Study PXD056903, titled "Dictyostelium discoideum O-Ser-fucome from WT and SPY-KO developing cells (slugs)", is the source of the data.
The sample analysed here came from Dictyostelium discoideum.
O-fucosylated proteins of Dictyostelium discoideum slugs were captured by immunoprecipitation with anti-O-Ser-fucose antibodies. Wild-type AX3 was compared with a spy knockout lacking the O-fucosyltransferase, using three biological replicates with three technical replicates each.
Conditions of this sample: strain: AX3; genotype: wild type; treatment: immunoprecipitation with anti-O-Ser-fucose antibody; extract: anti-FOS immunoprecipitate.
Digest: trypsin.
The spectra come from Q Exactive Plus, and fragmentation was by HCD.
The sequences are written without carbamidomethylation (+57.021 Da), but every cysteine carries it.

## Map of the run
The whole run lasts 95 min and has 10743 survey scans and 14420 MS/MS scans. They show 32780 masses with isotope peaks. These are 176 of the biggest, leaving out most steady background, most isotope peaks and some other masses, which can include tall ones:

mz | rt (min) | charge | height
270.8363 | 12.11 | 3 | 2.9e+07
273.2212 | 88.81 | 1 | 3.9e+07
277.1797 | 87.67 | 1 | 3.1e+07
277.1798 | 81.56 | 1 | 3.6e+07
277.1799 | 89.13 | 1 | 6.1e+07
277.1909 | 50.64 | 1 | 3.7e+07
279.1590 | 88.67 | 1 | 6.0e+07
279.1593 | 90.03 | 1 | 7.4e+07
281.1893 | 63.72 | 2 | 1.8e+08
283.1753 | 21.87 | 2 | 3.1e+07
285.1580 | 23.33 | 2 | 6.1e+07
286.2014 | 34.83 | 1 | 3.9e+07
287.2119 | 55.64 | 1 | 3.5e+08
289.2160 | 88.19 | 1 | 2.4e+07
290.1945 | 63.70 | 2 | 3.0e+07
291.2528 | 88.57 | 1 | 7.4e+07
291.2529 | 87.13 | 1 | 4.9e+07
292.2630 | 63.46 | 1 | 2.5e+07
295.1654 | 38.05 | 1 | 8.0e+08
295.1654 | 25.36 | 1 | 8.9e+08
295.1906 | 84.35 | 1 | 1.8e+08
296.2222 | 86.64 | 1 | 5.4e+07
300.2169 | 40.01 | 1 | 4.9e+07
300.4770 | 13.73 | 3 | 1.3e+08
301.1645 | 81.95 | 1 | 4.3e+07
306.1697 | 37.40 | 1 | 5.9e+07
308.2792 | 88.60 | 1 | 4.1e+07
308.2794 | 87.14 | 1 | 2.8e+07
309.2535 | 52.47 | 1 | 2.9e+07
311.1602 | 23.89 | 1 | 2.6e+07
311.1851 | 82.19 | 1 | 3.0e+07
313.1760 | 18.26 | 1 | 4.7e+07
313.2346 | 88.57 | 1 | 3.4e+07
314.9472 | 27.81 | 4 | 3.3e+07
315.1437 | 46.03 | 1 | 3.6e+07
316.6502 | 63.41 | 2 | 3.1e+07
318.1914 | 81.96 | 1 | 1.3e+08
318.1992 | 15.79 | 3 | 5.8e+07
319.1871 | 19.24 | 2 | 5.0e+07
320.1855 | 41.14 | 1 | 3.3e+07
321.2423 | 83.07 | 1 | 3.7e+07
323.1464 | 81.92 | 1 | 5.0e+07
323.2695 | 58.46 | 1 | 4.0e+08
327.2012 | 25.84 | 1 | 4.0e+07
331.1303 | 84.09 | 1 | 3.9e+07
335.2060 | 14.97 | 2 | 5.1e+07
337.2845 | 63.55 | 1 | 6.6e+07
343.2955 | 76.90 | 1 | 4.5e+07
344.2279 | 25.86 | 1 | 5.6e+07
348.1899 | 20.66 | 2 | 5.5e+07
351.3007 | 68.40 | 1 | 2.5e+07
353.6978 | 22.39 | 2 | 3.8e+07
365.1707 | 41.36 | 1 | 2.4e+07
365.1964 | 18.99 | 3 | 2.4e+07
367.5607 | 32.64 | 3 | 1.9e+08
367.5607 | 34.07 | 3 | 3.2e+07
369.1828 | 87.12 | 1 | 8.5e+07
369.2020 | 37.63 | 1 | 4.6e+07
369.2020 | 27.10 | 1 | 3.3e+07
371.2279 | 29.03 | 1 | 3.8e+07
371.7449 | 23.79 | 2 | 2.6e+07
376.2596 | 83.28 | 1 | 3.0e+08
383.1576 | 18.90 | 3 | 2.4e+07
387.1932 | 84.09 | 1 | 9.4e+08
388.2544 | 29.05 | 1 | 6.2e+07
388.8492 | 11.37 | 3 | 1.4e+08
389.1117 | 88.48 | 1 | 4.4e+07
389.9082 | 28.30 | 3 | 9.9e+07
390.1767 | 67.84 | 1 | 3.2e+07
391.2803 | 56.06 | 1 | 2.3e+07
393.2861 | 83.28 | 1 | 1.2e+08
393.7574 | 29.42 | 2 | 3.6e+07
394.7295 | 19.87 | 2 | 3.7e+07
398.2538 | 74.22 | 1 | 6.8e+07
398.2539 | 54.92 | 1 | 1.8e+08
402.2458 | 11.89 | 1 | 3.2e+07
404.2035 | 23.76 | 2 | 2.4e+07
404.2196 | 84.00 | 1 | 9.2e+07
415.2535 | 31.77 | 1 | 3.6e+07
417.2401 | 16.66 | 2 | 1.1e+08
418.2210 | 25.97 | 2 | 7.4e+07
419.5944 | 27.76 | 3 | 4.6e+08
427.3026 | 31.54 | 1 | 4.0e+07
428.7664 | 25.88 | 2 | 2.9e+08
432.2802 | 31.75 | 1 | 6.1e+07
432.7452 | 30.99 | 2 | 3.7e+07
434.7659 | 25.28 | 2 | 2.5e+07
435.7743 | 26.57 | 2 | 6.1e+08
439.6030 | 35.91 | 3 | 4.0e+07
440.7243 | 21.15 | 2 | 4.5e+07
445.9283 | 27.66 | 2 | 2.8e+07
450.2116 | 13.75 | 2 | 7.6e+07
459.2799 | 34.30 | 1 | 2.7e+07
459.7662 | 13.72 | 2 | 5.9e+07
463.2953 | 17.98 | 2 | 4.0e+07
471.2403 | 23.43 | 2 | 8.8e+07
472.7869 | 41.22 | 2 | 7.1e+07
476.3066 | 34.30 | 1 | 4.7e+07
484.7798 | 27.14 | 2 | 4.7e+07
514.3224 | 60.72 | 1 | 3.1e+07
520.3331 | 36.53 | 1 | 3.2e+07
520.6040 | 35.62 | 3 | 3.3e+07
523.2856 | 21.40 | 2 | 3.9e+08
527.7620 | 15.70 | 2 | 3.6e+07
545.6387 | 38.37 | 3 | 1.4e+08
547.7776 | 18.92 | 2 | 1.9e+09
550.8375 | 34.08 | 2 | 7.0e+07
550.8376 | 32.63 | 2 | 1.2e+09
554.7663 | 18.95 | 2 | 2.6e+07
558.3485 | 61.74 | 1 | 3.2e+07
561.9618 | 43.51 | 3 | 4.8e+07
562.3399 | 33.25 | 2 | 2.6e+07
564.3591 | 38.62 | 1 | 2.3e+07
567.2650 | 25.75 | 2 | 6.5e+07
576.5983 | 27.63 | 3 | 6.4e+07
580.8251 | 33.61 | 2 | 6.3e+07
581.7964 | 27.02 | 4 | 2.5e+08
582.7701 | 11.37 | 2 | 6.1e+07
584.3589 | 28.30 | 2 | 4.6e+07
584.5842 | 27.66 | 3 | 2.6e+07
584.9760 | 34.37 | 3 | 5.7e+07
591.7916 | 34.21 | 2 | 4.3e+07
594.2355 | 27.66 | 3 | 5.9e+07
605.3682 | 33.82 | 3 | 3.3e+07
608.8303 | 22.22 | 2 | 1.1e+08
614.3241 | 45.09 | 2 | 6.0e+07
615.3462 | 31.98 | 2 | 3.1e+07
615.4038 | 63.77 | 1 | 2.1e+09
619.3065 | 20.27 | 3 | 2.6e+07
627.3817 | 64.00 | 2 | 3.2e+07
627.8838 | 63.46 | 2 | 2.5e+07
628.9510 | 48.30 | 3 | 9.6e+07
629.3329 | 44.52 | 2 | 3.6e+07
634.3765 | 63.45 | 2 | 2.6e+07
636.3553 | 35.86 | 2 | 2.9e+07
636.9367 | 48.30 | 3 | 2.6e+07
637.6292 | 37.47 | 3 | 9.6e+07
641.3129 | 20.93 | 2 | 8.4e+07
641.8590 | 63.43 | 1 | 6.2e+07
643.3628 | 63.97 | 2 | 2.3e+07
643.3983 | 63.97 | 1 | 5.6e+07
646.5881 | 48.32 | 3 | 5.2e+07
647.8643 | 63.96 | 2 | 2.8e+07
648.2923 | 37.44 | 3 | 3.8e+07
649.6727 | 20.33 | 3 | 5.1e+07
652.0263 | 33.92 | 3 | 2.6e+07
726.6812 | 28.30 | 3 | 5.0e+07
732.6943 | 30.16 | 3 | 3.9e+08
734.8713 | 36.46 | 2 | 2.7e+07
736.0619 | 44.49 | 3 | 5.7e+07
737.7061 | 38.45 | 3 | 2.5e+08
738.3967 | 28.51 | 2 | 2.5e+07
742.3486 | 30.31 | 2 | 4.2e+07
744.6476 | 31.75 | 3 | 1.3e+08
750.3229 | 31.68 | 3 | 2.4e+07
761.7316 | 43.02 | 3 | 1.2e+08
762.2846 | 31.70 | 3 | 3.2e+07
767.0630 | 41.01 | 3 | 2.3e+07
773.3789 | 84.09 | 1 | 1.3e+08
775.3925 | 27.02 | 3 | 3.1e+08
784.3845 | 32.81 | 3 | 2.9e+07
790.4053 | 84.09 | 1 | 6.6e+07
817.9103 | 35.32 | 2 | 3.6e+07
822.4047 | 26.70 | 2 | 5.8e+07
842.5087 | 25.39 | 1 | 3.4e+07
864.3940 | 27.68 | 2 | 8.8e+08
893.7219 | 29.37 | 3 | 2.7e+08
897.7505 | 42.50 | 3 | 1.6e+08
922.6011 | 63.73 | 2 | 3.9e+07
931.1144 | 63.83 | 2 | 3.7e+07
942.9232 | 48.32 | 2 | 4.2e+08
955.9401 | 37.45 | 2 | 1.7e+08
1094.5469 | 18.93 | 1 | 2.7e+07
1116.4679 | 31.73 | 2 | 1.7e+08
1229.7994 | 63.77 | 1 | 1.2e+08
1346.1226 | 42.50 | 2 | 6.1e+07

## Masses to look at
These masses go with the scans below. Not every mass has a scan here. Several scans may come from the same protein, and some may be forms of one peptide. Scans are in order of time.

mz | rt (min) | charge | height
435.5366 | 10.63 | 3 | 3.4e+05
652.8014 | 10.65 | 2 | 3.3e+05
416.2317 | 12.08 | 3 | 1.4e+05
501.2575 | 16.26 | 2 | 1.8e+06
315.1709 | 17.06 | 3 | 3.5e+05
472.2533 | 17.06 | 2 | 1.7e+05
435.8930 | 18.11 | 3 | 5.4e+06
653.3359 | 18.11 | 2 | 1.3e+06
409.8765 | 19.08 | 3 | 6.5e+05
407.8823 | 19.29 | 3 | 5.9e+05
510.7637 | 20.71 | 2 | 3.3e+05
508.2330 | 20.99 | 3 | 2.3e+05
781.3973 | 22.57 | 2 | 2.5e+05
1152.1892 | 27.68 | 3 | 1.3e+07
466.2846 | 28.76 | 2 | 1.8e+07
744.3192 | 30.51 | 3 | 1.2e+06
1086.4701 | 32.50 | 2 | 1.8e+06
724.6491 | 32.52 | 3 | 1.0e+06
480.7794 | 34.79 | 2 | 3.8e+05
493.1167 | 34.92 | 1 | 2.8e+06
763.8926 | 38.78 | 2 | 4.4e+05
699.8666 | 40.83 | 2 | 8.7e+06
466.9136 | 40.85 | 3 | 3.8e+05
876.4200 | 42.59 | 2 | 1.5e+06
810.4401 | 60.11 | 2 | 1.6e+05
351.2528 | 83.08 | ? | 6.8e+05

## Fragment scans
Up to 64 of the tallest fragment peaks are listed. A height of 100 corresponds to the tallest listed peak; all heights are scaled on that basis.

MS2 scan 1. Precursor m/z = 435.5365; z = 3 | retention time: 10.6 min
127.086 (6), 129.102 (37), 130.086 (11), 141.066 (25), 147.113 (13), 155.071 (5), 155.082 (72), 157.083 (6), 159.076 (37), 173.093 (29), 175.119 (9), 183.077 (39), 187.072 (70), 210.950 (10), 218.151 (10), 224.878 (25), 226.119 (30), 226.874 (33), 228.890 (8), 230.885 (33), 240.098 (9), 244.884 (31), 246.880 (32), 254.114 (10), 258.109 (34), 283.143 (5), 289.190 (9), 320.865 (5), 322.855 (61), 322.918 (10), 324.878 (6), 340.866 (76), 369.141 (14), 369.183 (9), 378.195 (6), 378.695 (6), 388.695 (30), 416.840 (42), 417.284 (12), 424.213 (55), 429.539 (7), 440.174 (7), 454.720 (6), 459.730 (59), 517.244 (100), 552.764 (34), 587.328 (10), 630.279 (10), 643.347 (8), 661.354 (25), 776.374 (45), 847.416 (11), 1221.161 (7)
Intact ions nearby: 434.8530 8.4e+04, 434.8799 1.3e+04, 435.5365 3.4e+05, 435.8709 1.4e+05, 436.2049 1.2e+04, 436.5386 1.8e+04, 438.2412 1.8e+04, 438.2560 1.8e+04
Fragment annotation: y1 147.11, y2 218.15, y3 289.19, y4 417.28, y6 661.35, y7 776.37, y7^2 388.70, y8 847.42, y8^2 424.21, y9^2 459.73, y10^2 517.24, y11^2 552.76, y1-H2O 129.10, y1-NH3 130.09, y6-H2O 643.35, b2-H2O 183.08, b3-H2O 254.11, b4-H2O 369.14, b5-H2O 440.17, a2 173.09, parent-H2O^3 429.54, int AD-CO 159.08, int AD 187.07, int AAD 258.11
Peptide: EAADAADEDKAAK
P(correct): 99%
Alternatives: none found

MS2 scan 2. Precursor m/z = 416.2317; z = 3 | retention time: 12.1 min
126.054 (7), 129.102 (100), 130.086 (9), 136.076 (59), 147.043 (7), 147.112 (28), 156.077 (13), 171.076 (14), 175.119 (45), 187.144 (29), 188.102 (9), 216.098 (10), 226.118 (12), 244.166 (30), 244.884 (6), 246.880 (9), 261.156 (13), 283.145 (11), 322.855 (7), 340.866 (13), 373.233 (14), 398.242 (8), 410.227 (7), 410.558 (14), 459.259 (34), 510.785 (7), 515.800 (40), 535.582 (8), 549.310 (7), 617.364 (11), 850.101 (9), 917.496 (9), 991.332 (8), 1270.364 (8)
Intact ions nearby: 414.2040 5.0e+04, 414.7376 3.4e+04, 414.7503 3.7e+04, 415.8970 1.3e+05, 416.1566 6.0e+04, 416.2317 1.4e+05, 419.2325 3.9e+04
Fragment annotation: y1 147.11, y3 261.16, y6 617.36, y7^2 373.23, y9 917.50, y9^2 459.26, y10^2 515.80, b2 216.10, y1-H2O 129.10, y1-NH3 130.09, a2 188.10, parent-NH3^3 410.23, parent-NH3^3 13C 410.56
Peptide: NTIGDKDKIGGK as its M+1 isotope
P(correct): 99%
Alternatives: none found

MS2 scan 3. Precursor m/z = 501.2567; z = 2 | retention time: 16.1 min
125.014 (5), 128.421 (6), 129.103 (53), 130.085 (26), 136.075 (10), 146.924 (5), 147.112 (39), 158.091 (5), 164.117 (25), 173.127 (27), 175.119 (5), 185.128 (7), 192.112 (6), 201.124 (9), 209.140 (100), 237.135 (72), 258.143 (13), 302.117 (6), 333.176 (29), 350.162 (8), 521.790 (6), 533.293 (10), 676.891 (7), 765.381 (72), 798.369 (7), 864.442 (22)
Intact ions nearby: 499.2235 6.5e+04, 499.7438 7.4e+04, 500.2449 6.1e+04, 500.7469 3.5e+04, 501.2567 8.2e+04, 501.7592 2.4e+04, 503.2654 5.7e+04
Fragment annotation: y1 147.11, y3 333.18, y5 533.29, y7 765.38, y8 864.44, b2 237.14, y1-H2O 129.10, y1-NH3 130.09, y2-H2O 258.14, b3-H2O 350.16, a2 209.14, int SL-CO 173.13, int SL 201.12
Peptide: HVMTSLGEK
P(correct): 99%
Alternatives: none found

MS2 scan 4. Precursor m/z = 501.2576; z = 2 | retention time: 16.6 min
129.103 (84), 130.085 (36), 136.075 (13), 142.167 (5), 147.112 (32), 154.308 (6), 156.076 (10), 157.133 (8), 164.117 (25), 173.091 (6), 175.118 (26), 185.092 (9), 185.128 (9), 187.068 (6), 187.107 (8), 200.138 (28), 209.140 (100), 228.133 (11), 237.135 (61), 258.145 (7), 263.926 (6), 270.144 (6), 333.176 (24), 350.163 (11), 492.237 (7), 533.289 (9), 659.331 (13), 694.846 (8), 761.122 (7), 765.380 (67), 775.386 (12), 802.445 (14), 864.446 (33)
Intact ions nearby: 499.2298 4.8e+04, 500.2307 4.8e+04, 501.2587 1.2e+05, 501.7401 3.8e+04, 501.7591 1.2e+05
Same precursor as scan 3. Recurring here: that scan's b2, y1, y3, y5, y7 and y8.
Fragment annotation: y1 147.11, y3 333.18, y5 533.29, y7 765.38, y8 864.45, b2 237.14, y1-H2O 129.10, y1-NH3 130.09, y2-H2O 258.15, b3-H2O 350.16, a2 209.14
Peptide: HVMTSLGEK
P(correct): 99%
Alternatives: none found

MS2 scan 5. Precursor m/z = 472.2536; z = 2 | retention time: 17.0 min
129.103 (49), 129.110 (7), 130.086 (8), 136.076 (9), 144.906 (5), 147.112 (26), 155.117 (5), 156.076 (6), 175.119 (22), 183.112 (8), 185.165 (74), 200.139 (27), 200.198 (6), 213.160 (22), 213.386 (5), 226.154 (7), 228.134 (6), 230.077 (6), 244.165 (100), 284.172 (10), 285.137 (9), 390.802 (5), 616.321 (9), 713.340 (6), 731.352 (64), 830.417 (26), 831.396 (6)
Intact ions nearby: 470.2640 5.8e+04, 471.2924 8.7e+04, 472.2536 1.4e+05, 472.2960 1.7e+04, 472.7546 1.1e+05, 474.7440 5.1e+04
Fragment annotation: y1 147.11, y2 284.17, y5 616.32, y6 731.35, y7 830.42, b2 213.16, y1-H2O 129.10, y1-NH3 130.09, y6-H2O 713.34, a2 185.17, int DN 230.08, int FH 285.14
Peptide: IVDNAFHK
P(correct): 98%
Alternatives: none found

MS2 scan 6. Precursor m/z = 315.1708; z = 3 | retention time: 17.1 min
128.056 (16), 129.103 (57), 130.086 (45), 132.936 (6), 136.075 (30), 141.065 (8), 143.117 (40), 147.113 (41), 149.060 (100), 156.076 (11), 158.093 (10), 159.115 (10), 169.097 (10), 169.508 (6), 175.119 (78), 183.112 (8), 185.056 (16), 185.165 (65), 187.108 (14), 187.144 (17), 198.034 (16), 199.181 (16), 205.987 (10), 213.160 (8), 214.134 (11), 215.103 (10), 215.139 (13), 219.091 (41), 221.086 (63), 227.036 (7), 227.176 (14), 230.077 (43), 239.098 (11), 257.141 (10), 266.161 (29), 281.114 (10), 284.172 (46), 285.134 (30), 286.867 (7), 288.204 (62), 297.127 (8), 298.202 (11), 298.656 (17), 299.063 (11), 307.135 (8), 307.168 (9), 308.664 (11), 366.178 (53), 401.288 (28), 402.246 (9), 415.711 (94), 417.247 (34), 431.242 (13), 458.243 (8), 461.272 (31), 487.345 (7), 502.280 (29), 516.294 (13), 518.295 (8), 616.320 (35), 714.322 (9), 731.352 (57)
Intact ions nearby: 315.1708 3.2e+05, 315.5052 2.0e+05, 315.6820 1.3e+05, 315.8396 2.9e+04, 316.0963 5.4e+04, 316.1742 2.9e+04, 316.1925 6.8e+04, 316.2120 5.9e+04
Same neutral mass as scan 5, at another charge and at about the same time. Recurring here: that scan's b2, y1, y2, y5 and y6.
Fragment annotation: y1 147.11, y2 284.17, y3 431.24, y4 502.28, y5 616.32, y5^2 308.66, y6 731.35, y6^2 366.18, y7^2 415.71, b2 213.16, y1-H2O 129.10, y1-NH3 130.09, y2-H2O 266.16, y6-NH3 714.32, a2 185.17
Peptide: IVDNAFHK
P(correct): 99%
Alternatives: none found

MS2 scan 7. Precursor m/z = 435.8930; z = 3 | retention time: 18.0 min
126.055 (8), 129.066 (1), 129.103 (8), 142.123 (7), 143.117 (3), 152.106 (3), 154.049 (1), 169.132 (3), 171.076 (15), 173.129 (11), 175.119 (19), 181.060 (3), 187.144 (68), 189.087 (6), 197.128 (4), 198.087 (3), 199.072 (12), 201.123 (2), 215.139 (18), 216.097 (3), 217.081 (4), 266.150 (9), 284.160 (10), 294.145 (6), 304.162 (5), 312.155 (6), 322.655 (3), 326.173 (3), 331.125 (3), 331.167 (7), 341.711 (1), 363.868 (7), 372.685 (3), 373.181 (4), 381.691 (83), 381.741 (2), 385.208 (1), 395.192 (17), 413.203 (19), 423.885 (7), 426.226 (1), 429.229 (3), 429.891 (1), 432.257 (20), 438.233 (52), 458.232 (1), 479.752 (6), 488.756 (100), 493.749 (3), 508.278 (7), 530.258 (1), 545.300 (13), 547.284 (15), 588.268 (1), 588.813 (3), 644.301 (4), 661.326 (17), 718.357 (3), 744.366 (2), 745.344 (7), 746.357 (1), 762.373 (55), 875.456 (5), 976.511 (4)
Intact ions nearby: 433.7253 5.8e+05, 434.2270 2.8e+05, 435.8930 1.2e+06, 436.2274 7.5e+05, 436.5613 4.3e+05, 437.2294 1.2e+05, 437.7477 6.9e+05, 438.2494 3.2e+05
Fragment annotation: y1 175.12, y2 304.16, y3 432.26, y4 547.28, y5 661.33, y5^2 331.17, y6 762.37, y6^2 381.69, y7 875.46, y7^2 438.23, y8 976.51, y8^2 488.76, y8^3 326.17, y9^2 545.30, y9^3 363.87, y10^2 588.81, b2 217.08, y4-NH3 530.26, y5-NH3 644.30, y5-NH3^2 322.66, y6-H2O 744.37, y6-NH3 745.34, y6-H2O^2 372.69, y6-NH3^2 373.18, y7-H2O^2 429.23, y8-H2O^2 479.75, b2-H2O 199.07, b3-H2O 312.16, b4-H2O 413.20, a2 189.09, parent-H2O^3 429.89, int SI-CO 173.13, int IT-CO 187.14, int IT-H2O 197.13, int TN-H2O 198.09, int SI 201.12, int IT 215.14, int TN 216.10, int TND 331.13
Peptide: ESITITNDKER
P(correct): 99%
Alternatives: none found

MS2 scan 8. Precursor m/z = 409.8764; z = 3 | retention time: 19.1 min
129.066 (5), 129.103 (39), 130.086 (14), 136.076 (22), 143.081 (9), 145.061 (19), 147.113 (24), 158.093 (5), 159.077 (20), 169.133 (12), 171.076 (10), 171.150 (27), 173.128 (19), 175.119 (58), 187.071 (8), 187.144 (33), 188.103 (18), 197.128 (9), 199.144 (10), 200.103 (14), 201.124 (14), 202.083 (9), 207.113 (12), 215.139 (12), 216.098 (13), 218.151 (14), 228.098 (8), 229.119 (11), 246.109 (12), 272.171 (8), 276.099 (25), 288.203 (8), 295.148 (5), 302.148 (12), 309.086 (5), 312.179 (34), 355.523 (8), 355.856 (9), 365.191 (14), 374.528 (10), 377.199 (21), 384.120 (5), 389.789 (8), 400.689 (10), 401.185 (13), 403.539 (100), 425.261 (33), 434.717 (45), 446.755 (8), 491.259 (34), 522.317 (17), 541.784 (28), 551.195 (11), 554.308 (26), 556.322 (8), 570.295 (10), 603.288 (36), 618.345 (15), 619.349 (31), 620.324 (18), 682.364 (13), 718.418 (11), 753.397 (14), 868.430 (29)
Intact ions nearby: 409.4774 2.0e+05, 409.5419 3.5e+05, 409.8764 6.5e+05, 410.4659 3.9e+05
Fragment annotation: y1 175.12, y2 312.18, y3 425.26, y4 554.31, y5 682.36, y6 753.40, y7 868.43, y7^2 434.72, y8^2 491.26, y9^2 541.78, y10^2 570.30, b2 145.06, b3 246.11, y1-NH3 158.09, y2-NH3 295.15, b3-H2O 228.10, parent-H2O^3 403.54, int GT 159.08, int DA 187.07, int TI-CO 187.14, int TI-H2O 197.13, int AQ 200.10, int ID-CO 201.12, int TI 215.14, int ID 229.12
Peptide: SGTIDAQEIHR as its M+1 isotope
P(correct): 99%
Alternatives: none found

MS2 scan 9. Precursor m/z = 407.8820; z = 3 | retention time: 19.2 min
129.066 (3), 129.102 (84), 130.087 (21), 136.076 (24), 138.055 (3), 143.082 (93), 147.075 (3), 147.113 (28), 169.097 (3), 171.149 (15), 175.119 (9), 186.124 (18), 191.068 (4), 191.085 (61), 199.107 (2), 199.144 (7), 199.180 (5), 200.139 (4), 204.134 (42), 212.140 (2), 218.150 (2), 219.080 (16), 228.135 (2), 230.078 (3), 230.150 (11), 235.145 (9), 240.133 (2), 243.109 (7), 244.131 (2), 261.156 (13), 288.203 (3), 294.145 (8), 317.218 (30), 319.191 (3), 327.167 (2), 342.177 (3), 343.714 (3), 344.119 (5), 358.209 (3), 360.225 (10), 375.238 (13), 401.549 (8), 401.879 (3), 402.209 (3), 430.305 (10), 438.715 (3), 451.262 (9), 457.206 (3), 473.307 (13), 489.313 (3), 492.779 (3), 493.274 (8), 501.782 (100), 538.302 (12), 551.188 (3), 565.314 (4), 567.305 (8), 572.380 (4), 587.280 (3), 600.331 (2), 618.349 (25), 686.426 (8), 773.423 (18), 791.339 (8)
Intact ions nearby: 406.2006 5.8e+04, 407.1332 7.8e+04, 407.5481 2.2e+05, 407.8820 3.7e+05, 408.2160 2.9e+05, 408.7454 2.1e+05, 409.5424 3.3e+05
Fragment annotation: y1 147.11, y2 204.13, y3 317.22, y4 430.31, y7 773.42, y8^2 451.26, y9^2 501.78, y10^2 567.31, b2 219.08, b7 791.34, y1-H2O 129.10, y1-NH3 130.09, y2-H2O 186.12, y9-H2O^2 492.78, y9-NH3^2 493.27, a2 191.09, parent-H2O^3 401.55, parent-NH3^3 401.88, int NL-CO 200.14, int TK-H2O 212.14, int NL 228.14, int DN 230.08, int TK 230.15, int KD 244.13, int NNL 342.18, int DNN 344.12, int DNNL 457.21, parent-NH3^3 13C 402.21
Peptide: SMTKDNNLLGK as its M+1 isotope
P(correct): 95%
Alternatives: none found

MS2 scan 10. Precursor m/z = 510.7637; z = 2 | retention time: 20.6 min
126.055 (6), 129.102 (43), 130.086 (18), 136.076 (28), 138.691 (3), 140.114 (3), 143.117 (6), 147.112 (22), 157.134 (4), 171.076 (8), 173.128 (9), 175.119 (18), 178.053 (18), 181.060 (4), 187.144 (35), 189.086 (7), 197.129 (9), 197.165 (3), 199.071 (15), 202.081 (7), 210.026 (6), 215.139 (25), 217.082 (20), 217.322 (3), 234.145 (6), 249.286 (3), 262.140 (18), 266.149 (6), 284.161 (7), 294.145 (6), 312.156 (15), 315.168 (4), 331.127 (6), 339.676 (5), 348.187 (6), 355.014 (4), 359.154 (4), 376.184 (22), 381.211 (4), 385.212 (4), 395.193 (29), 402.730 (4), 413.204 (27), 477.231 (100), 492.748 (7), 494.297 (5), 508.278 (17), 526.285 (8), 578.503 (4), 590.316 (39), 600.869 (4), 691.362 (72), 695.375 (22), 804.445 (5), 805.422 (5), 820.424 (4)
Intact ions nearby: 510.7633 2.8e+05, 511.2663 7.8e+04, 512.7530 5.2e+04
Relative to scan 7, this peptide measures about 285.14 Da lighter. The peaks in common include scan 7's b2. Moved by the same mass: that scan's y3 to 147.11 (y1 here), y4 to 262.14 (y2 here), y5 to 376.18 (y3 here), y6 to 477.23 (y4 here), y7 to 590.32 (y5 here).
Fragment annotation: y1 147.11, y2 262.14, y3 376.18, y4 477.23, y5 590.32, y6 691.36, y7 804.45, y7^2 402.73, b2 217.08, y1-H2O 129.10, y1-NH3 130.09, y3-NH3 359.15, b2-H2O 199.07, b3-H2O 312.16, b4-H2O 413.20, b5-H2O 526.29, a2 189.09, int IT-CO 187.14, int IT-H2O 197.13, int IT 215.14, int TND 331.13
Peptide: ESITITNDK
P(correct): 99%
Alternatives: none found

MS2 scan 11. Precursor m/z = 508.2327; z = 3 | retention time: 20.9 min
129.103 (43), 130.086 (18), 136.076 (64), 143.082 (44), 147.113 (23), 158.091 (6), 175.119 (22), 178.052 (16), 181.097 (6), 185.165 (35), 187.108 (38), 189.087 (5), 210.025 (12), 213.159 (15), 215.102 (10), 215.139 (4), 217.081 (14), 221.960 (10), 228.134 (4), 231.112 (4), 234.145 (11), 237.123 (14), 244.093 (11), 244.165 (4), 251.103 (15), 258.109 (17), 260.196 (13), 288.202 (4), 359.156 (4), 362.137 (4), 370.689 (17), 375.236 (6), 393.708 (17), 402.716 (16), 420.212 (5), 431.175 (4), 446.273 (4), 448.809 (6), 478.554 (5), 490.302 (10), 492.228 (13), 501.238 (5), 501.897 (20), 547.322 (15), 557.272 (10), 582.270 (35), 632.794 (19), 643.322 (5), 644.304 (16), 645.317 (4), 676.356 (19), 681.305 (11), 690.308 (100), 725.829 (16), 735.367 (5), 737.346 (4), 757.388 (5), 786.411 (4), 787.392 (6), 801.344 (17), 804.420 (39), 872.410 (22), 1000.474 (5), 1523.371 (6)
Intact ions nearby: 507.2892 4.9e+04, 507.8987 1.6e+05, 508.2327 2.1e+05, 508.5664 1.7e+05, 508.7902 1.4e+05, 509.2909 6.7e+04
Fragment annotation: y1 147.11, y2 234.15, y4 420.21, y5 557.27, y6 644.30, y7 757.39, y8 872.41, y9 1000.47, y10^2 582.27, y11^2 632.79, y12^2 690.31, y13^2 725.83, b2 143.08, b3 258.11, b4 359.16, y1-H2O 129.10, y1-NH3 130.09, y7-NH3^2 370.69, y9-NH3^2 492.23, y12-H2O^2 681.31, parent-H2O^3 501.90, int DT-CO 189.09, int DT 217.08, int QD 244.09, imm Y 136.08
Peptide: AADTYQDLSHDASK as its M+1 isotope
P(correct): 99%
Alternatives: none found

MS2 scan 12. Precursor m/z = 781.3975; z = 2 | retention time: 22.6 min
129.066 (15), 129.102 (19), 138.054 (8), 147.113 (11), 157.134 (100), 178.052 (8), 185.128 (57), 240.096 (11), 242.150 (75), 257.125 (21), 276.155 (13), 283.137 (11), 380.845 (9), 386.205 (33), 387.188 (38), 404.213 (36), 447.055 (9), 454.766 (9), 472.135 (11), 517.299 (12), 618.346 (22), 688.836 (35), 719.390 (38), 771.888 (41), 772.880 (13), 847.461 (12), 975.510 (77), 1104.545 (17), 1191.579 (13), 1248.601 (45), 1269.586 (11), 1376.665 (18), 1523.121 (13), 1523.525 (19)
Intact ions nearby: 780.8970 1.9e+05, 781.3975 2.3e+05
Fragment annotation: y1 147.11, y2 276.16, y3 404.21, y4 517.30, y5 618.35, y6 719.39, y9 975.51, y10 1104.55, y11 1191.58, y12 1248.60, y14 1376.67, y14^2 688.84, b2 185.13, b3 242.15, y1-H2O 129.10, y3-H2O 386.21, y3-NH3 387.19, a2 157.13, parent-H2O^2 771.89, int GA 129.07, int GAQ 257.13
Peptide: AIGAGSEGAQTTLQEK as its M+1 isotope
P(correct): 99%
Alternatives: none found

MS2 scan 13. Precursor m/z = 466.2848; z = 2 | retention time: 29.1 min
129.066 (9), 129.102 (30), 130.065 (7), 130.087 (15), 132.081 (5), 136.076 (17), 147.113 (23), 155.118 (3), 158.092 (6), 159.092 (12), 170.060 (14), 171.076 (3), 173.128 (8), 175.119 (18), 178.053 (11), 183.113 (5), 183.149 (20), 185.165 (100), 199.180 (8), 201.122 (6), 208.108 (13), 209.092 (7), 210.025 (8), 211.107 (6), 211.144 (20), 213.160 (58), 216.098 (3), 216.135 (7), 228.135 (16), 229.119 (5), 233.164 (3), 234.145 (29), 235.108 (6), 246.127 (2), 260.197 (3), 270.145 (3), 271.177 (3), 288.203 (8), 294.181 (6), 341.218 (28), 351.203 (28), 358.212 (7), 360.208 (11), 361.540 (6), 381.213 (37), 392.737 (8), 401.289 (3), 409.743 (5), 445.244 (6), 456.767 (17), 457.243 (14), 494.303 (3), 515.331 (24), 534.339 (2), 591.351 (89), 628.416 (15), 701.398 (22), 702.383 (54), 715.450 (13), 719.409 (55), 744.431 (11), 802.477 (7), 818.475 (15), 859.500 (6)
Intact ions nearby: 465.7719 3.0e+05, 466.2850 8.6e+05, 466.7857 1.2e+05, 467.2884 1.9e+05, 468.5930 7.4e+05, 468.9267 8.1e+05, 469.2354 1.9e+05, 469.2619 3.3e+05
Fragment annotation: y1 147.11, y2 234.15, y3 381.21, y4 494.30, y5 591.35, y6 719.41, y6^2 360.21, y7 818.48, y7^2 409.74, b2 213.16, b3 341.22, y1-H2O 129.10, y1-NH3 130.09, y2-H2O 216.14, y6-H2O 701.40, y6-NH3 702.38, y6-H2O^2 351.20, a2 185.17, int PI-CO 183.15, int PI 211.14, int VQ 228.14, int FS 235.11, int PIF 358.21, int PIFS 445.24
Peptide: IVQPIFSK
P(correct): 99%
Alternatives: none found
Probably mixed in: AGSSLNLLR (2+, m/z 465.77): b2 129.07, y1 175.12, b3 216.10, y2 288.20, y3 401.29, y4 515.33, y5 628.42, y6 715.45, y7 802.48, y8 859.50

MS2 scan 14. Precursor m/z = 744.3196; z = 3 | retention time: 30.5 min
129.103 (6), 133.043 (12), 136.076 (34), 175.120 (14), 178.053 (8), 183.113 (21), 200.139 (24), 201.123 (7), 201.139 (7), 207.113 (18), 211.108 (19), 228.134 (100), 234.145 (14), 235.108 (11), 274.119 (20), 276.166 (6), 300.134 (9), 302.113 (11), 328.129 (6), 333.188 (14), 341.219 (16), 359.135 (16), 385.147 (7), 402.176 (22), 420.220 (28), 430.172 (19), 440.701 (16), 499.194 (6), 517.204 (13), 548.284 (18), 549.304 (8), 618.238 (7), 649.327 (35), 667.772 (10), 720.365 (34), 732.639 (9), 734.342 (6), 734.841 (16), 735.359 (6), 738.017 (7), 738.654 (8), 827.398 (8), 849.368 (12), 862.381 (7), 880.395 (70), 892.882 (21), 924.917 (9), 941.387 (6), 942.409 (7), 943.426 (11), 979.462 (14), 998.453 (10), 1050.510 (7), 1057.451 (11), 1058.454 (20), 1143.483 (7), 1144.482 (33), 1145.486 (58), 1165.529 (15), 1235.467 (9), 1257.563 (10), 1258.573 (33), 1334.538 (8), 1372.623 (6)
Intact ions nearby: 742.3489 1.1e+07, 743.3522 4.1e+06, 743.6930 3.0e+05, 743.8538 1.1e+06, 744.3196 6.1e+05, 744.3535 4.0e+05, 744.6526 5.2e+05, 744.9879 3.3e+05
Fragment annotation: -
Peptide: none found

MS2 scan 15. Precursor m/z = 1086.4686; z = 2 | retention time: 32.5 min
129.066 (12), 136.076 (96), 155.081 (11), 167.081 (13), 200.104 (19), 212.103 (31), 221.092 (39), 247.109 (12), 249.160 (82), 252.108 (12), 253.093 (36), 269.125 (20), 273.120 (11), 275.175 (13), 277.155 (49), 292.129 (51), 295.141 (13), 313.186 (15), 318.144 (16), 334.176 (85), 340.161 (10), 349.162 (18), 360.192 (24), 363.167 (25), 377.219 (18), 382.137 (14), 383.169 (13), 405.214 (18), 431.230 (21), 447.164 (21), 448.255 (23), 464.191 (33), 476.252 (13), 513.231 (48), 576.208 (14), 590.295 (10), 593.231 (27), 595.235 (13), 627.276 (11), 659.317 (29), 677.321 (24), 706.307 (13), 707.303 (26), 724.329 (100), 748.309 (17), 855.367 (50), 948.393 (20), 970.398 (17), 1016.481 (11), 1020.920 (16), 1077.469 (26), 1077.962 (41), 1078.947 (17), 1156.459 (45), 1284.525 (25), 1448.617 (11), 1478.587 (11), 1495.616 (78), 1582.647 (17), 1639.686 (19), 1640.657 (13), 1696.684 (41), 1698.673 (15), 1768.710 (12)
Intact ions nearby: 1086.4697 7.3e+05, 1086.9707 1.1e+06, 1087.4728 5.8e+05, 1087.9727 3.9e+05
Fragment annotation: y4 513.23, y5 627.28, y6 724.33, y7 855.37, y8 970.40, y10 1156.46, y12 1284.53, y14 1495.62, y14^2 748.31, y15 1582.65, y17 1696.68, y20^2 948.39, b2 277.16, b3 334.18, b4 405.21, b5 476.25, b7 590.30, b8 677.32, b12 1016.48, b16 1448.62, b21^2 1020.92, y6-NH3 707.30, y14-NH3 1478.59, b8-H2O 659.32, a2 249.16, a4 377.22, a5 448.26, parent-H2O^2 1077.47, parent-NH3^2 1077.96, int GA 129.07, int GAA 200.10, int PN 212.10, int YG 221.09, int NH 252.11, int HD 253.09, int PNG 269.13, int AGGS 273.12, int YGA 292.13, int PNGA 340.16, int PNH 349.16, int YGAA 363.17, int HDE 382.14, int PNHD 464.19, int PNHDE 593.23, imm Y 136.08
Peptide: LYGAAGGSPNGAGEDMPNHDEL
P(correct): 99%
Alternatives: none found

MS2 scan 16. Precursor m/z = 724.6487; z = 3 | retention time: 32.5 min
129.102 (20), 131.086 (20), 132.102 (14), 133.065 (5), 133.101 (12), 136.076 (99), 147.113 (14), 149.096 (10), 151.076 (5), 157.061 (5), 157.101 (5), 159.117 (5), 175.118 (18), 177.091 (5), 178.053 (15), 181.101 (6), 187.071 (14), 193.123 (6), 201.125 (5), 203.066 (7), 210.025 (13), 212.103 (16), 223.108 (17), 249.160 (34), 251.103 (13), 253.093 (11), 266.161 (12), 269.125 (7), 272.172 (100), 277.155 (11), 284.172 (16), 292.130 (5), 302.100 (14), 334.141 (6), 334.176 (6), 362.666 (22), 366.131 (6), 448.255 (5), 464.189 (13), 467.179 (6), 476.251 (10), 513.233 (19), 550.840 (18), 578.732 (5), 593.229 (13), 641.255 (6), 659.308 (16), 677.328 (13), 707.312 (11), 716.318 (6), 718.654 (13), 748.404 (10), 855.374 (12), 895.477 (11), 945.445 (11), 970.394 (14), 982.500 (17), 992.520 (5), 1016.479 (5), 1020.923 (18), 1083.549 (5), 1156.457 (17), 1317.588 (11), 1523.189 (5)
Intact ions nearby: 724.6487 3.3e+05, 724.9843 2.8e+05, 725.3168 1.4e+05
The same neutral mass as scan 15, at another charge and at about the same time. Shared peaks include scan 15's b5, b8, b12, b21^2, y4, y7, y8 and y10.
Fragment annotation: y1 132.10, y4 513.23, y6^2 362.67, y7 855.37, y8 970.39, y10 1156.46, y10^2 578.73, b2 277.16, b3 334.18, b5 476.25, b8 677.33, b11 945.45, b12 1016.48, b21^2 1020.92, b8-H2O 659.31, a2 249.16, a5 448.26, int GE 187.07, int PN 212.10, int HD 253.09, int PNG 269.13, int YGA 292.13, int GED 302.10, int PNHD 464.19, int PNHDE 593.23, imm Y 136.08
Peptide: LYGAAGGSPNGAGEDMPNHDEL
P(correct): 99%
Alternatives: none found

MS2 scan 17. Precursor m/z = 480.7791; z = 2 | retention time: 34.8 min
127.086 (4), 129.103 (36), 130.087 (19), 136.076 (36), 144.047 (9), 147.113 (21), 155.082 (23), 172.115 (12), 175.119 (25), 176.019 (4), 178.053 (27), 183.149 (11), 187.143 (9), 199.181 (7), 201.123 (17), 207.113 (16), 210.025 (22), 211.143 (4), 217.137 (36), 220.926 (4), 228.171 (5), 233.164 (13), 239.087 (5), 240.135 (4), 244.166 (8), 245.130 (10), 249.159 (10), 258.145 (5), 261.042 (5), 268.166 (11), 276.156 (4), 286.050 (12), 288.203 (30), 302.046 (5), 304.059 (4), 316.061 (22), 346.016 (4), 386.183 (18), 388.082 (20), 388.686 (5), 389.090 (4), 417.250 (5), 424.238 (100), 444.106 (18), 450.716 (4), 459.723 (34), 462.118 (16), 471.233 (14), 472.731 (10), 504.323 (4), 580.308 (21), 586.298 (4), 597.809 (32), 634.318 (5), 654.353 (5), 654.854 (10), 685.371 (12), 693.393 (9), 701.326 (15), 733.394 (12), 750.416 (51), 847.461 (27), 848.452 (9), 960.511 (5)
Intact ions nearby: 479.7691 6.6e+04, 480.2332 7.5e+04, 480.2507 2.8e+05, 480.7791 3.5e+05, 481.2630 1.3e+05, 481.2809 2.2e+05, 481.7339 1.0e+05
Fragment annotation: y1 175.12, y2 288.20, y3 417.25, y4 580.31, y5 693.39, y6 750.42, y7 847.46, y7^2 424.24, b2 211.14, b3 268.17, y6-NH3 733.39, a2 183.15, imm Y 136.08
Peptide: IPGLYEIR
P(correct): 99%
Alternatives: none found

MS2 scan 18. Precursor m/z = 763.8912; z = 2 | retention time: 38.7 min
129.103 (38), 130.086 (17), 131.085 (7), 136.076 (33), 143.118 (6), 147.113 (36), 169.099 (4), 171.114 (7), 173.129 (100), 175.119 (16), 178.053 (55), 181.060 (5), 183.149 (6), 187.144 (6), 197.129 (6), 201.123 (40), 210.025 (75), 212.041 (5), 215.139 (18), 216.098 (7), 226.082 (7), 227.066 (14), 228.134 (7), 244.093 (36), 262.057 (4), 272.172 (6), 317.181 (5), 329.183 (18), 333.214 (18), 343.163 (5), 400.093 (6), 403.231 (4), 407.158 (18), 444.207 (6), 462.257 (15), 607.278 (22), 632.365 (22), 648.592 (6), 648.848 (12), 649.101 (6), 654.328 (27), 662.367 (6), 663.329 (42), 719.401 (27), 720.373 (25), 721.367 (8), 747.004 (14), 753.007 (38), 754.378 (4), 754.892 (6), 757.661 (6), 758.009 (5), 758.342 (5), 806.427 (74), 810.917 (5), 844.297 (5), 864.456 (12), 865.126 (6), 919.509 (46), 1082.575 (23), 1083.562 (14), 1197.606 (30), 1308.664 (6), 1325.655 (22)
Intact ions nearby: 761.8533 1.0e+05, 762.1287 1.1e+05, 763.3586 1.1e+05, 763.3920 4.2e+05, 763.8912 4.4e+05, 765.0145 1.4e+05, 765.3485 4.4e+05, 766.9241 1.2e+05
Fragment annotation: y1 147.11, y3 333.21, y4 462.26, y6 632.37, y7 719.40, y8 806.43, y9 919.51, y10 1082.58, y11 1197.61, y12 1325.66, y12^2 663.33, b2 201.12, b3 329.18, b4 444.21, b5 607.28, y1-H2O 129.10, y1-NH3 130.09, y12-H2O^2 654.33, a2 173.13, parent-H2O^2 754.38, int GI-CO 143.12, int GI 171.11, int QD-CO 216.10, int VQ 228.13, int QD 244.09, int VQD 343.16, int QDY 407.16, imm Y 136.08
Peptide: TVQDYISSGIESVK as its M+1 isotope
P(correct): 99%
Alternatives: none found

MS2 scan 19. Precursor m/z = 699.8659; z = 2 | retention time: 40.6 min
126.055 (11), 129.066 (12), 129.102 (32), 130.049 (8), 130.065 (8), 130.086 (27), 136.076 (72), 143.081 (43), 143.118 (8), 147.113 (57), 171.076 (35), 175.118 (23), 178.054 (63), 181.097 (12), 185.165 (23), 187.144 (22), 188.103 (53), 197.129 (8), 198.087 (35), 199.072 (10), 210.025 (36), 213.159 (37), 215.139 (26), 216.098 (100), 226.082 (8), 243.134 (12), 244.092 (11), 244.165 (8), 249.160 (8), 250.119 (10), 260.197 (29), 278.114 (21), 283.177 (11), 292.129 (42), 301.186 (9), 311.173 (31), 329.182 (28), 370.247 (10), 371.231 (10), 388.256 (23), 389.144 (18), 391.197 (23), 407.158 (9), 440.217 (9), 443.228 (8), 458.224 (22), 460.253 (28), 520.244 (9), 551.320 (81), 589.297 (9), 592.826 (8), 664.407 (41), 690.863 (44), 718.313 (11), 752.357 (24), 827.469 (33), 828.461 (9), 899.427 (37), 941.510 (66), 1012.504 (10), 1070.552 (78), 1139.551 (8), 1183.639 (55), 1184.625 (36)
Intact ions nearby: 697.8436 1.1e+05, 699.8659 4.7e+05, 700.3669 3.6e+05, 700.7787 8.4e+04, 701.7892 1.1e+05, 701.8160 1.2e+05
Fragment annotation: y1 147.11, y2 260.20, y3 388.26, y4 551.32, y5 664.41, y6 827.47, y7 941.51, y8 1070.55, y9 1183.64, b2 216.10, b3 329.18, b4 458.22, y1-H2O 129.10, y1-NH3 130.09, y3-H2O 370.25, y3-NH3 371.23, b2-H2O 198.09, b2-NH3 199.07, b3-H2O 311.17, b4-H2O 440.22, a2 188.10, a3 301.19, parent-H2O^2 690.86, int TL-CO 187.14, int TL-H2O 197.13, int TL 215.14, int EN-H2O 226.08, int LE 243.13, int EN 244.09, int NY-CO 250.12, int NY 278.11, int YQ 292.13, int ENY-H2O 389.14, int NYI 391.20, int ENY 407.16, int LENY 520.24, imm Y 136.08
Peptide: NTLENYIYQIK
P(correct): 99%
Alternatives: none found

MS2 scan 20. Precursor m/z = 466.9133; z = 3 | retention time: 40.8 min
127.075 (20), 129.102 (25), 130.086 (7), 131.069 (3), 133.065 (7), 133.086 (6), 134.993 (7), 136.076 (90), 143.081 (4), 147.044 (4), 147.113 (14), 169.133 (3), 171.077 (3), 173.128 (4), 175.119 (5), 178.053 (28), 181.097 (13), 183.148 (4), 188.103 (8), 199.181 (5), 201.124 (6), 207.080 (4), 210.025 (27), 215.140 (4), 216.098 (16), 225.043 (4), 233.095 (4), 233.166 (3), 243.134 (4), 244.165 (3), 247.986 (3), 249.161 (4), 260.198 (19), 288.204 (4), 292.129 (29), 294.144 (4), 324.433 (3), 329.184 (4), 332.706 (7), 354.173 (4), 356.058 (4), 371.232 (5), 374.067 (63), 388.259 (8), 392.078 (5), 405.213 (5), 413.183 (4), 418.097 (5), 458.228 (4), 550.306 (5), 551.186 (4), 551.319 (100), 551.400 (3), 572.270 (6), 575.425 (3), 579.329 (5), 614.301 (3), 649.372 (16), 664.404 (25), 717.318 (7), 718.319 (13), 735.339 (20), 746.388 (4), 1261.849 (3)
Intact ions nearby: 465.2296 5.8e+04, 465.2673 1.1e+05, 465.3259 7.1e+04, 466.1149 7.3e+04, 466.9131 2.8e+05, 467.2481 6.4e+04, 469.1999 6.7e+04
The same neutral mass as scan 19, at another charge and at about the same time. The peaks in common include scan 19's b2, b3, b4, y1, y2, y3, y4 and y5.
Fragment annotation: y1 147.11, y2 260.20, y3 388.26, y4 551.32, y5 664.40, y5^2 332.71, b2 216.10, b3 329.18, b4 458.23, b5 572.27, b6 735.34, y1-H2O 129.10, y1-NH3 130.09, y3-NH3 371.23, b6-H2O 717.32, a2 188.10, int TL 215.14, int LE 243.13, int YQ 292.13, int IYQ 405.21, imm Y 136.08
Peptide: NTLENYIYQIK
P(correct): 99%
Alternatives: none found

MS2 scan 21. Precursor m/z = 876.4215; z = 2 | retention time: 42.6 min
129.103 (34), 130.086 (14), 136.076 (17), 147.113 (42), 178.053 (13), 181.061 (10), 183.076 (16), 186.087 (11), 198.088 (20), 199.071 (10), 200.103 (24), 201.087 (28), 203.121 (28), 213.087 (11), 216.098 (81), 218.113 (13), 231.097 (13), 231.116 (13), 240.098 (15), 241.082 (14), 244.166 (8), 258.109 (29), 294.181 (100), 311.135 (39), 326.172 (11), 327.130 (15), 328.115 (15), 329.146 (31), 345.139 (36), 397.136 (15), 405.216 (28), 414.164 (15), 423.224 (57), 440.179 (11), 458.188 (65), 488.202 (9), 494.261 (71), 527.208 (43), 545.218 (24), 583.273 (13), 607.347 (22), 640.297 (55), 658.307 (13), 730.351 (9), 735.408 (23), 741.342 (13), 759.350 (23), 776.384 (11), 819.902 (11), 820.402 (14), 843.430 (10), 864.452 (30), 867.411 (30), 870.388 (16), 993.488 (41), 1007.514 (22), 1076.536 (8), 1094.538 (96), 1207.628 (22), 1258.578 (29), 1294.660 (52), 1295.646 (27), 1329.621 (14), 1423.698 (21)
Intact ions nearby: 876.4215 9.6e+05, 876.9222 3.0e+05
Fragment annotation: y1 147.11, y2 294.18, y3 423.22, y4 494.26, y5 607.35, y6 735.41, y7 864.45, y8 993.49, y9 1094.54, y10 1207.63, y11 1294.66, y12 1423.70, y13^2 776.38, y14^2 819.90, b2 201.09, b3 329.15, b4 458.19, b5 545.22, b6 658.31, b7 759.35, b11 1258.58, b12 1329.62, y1-H2O 129.10, y1-NH3 130.09, y3-H2O 405.22, y9-H2O 1076.54, b2-H2O 183.08, b3-H2O 311.14, b4-H2O 440.18, b5-H2O 527.21, b6-H2O 640.30, b7-H2O 741.34, b8-H2O 870.39, parent-H2O^2 867.41, int SQ-H2O 198.09, int TE-H2O 213.09, int SQ 216.10, int TE 231.10, int QE-H2O 240.10, int QE 258.11, int SQE-H2O 327.13, int SQE 345.14, int TEEQ 488.20, y14^2 13C 820.40
Peptide: (+42.01)-ASQESLTEEQIAEFK
P(correct): 99%
Alternatives: none found

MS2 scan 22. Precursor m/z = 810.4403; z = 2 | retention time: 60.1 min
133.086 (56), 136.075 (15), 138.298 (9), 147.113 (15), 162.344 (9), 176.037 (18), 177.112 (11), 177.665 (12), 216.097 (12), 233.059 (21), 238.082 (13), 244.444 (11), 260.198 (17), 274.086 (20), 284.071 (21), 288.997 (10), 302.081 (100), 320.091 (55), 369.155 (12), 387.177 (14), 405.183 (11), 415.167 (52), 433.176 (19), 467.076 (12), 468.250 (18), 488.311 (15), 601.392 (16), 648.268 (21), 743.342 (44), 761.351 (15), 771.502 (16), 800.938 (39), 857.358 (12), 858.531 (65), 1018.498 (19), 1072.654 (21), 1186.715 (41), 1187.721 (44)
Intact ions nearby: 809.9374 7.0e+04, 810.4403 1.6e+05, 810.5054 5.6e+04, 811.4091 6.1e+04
Fragment annotation: y1 147.11, y2 260.20, y4 488.31, y5 601.39, b8 1018.50, parent-H2O^2 800.94, imm Y 136.08
Peptide: EIYENQIQIDILK as its M+1 isotope
P(correct): 55%
Alternatives: anything else, probability 45%

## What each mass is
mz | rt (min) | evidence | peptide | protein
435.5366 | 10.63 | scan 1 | EAADAADEDKAAK | bip2
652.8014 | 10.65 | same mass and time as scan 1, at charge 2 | EAADAADEDKAAK | bip2
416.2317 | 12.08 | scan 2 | NTIGDKDKIGGK as its M+1 isotope | bip2
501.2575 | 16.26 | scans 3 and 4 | HVMTSLGEK | calA
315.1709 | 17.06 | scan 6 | IVDNAFHK | sigJ
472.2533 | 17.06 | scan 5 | IVDNAFHK | sigJ
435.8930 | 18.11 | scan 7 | ESITITNDKER | bip2
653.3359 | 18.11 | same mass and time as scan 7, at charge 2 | ESITITNDKER | bip2
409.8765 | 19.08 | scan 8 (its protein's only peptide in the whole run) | SGTIDAQEIHR as its M+1 isotope | pefA (rests on one peptide)
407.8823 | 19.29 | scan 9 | SMTKDNNLLGK as its M+1 isotope | bip2
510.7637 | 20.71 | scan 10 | ESITITNDK | bip2
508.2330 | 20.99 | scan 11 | AADTYQDLSHDASK as its M+1 isotope | sigJ
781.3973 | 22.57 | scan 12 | AIGAGSEGAQTTLQEK as its M+1 isotope | psmA5
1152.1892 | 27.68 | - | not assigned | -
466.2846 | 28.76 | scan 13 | IVQPIFSK | bip2
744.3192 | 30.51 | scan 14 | not assigned | -
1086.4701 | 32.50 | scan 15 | LYGAAGGSPNGAGEDMPNHDEL | bip2
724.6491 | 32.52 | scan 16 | LYGAAGGSPNGAGEDMPNHDEL | bip2
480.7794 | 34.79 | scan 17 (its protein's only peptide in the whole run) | IPGLYEIR | SKICH domain-containing protein (Q86AC9) (rests on one peptide)
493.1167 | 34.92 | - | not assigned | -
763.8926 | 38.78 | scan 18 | TVQDYISSGIESVK as its M+1 isotope | sigJ
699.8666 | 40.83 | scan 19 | NTLENYIYQIK | bip2
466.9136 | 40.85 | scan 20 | NTLENYIYQIK | bip2
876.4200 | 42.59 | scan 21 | (+42.01)-ASQESLTEEQIAEFK | calA
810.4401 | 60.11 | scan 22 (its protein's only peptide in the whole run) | EIYENQIQIDILK as its M+1 isotope (uncertain) | SKICH domain-containing protein (Q86AC9), if the peptide is right (rests on one peptide)
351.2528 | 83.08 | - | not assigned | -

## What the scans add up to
- Scans 1, 2, 7, 9, 10, 13, 15, 16, 19 and 20: 8 peptides of Luminal-binding protein 2 (bip2, Q8T869). These scans cover residues 474-484, 525-535, 547-559, 566-588 and 629-658 of its 658 residues.
- Scans 3, 4 and 21: 2 peptides of Calmodulin (calA, P02599). These scans cover residues 2-16 and 110-118 of its 152 residues.
- Scans 5, 6, 11 and 18: 3 peptides of SrfA-induced gene J protein (sigJ, Q6TMJ3). These scans cover residues 65-78, 236-249 and 338-345 of its 357 residues.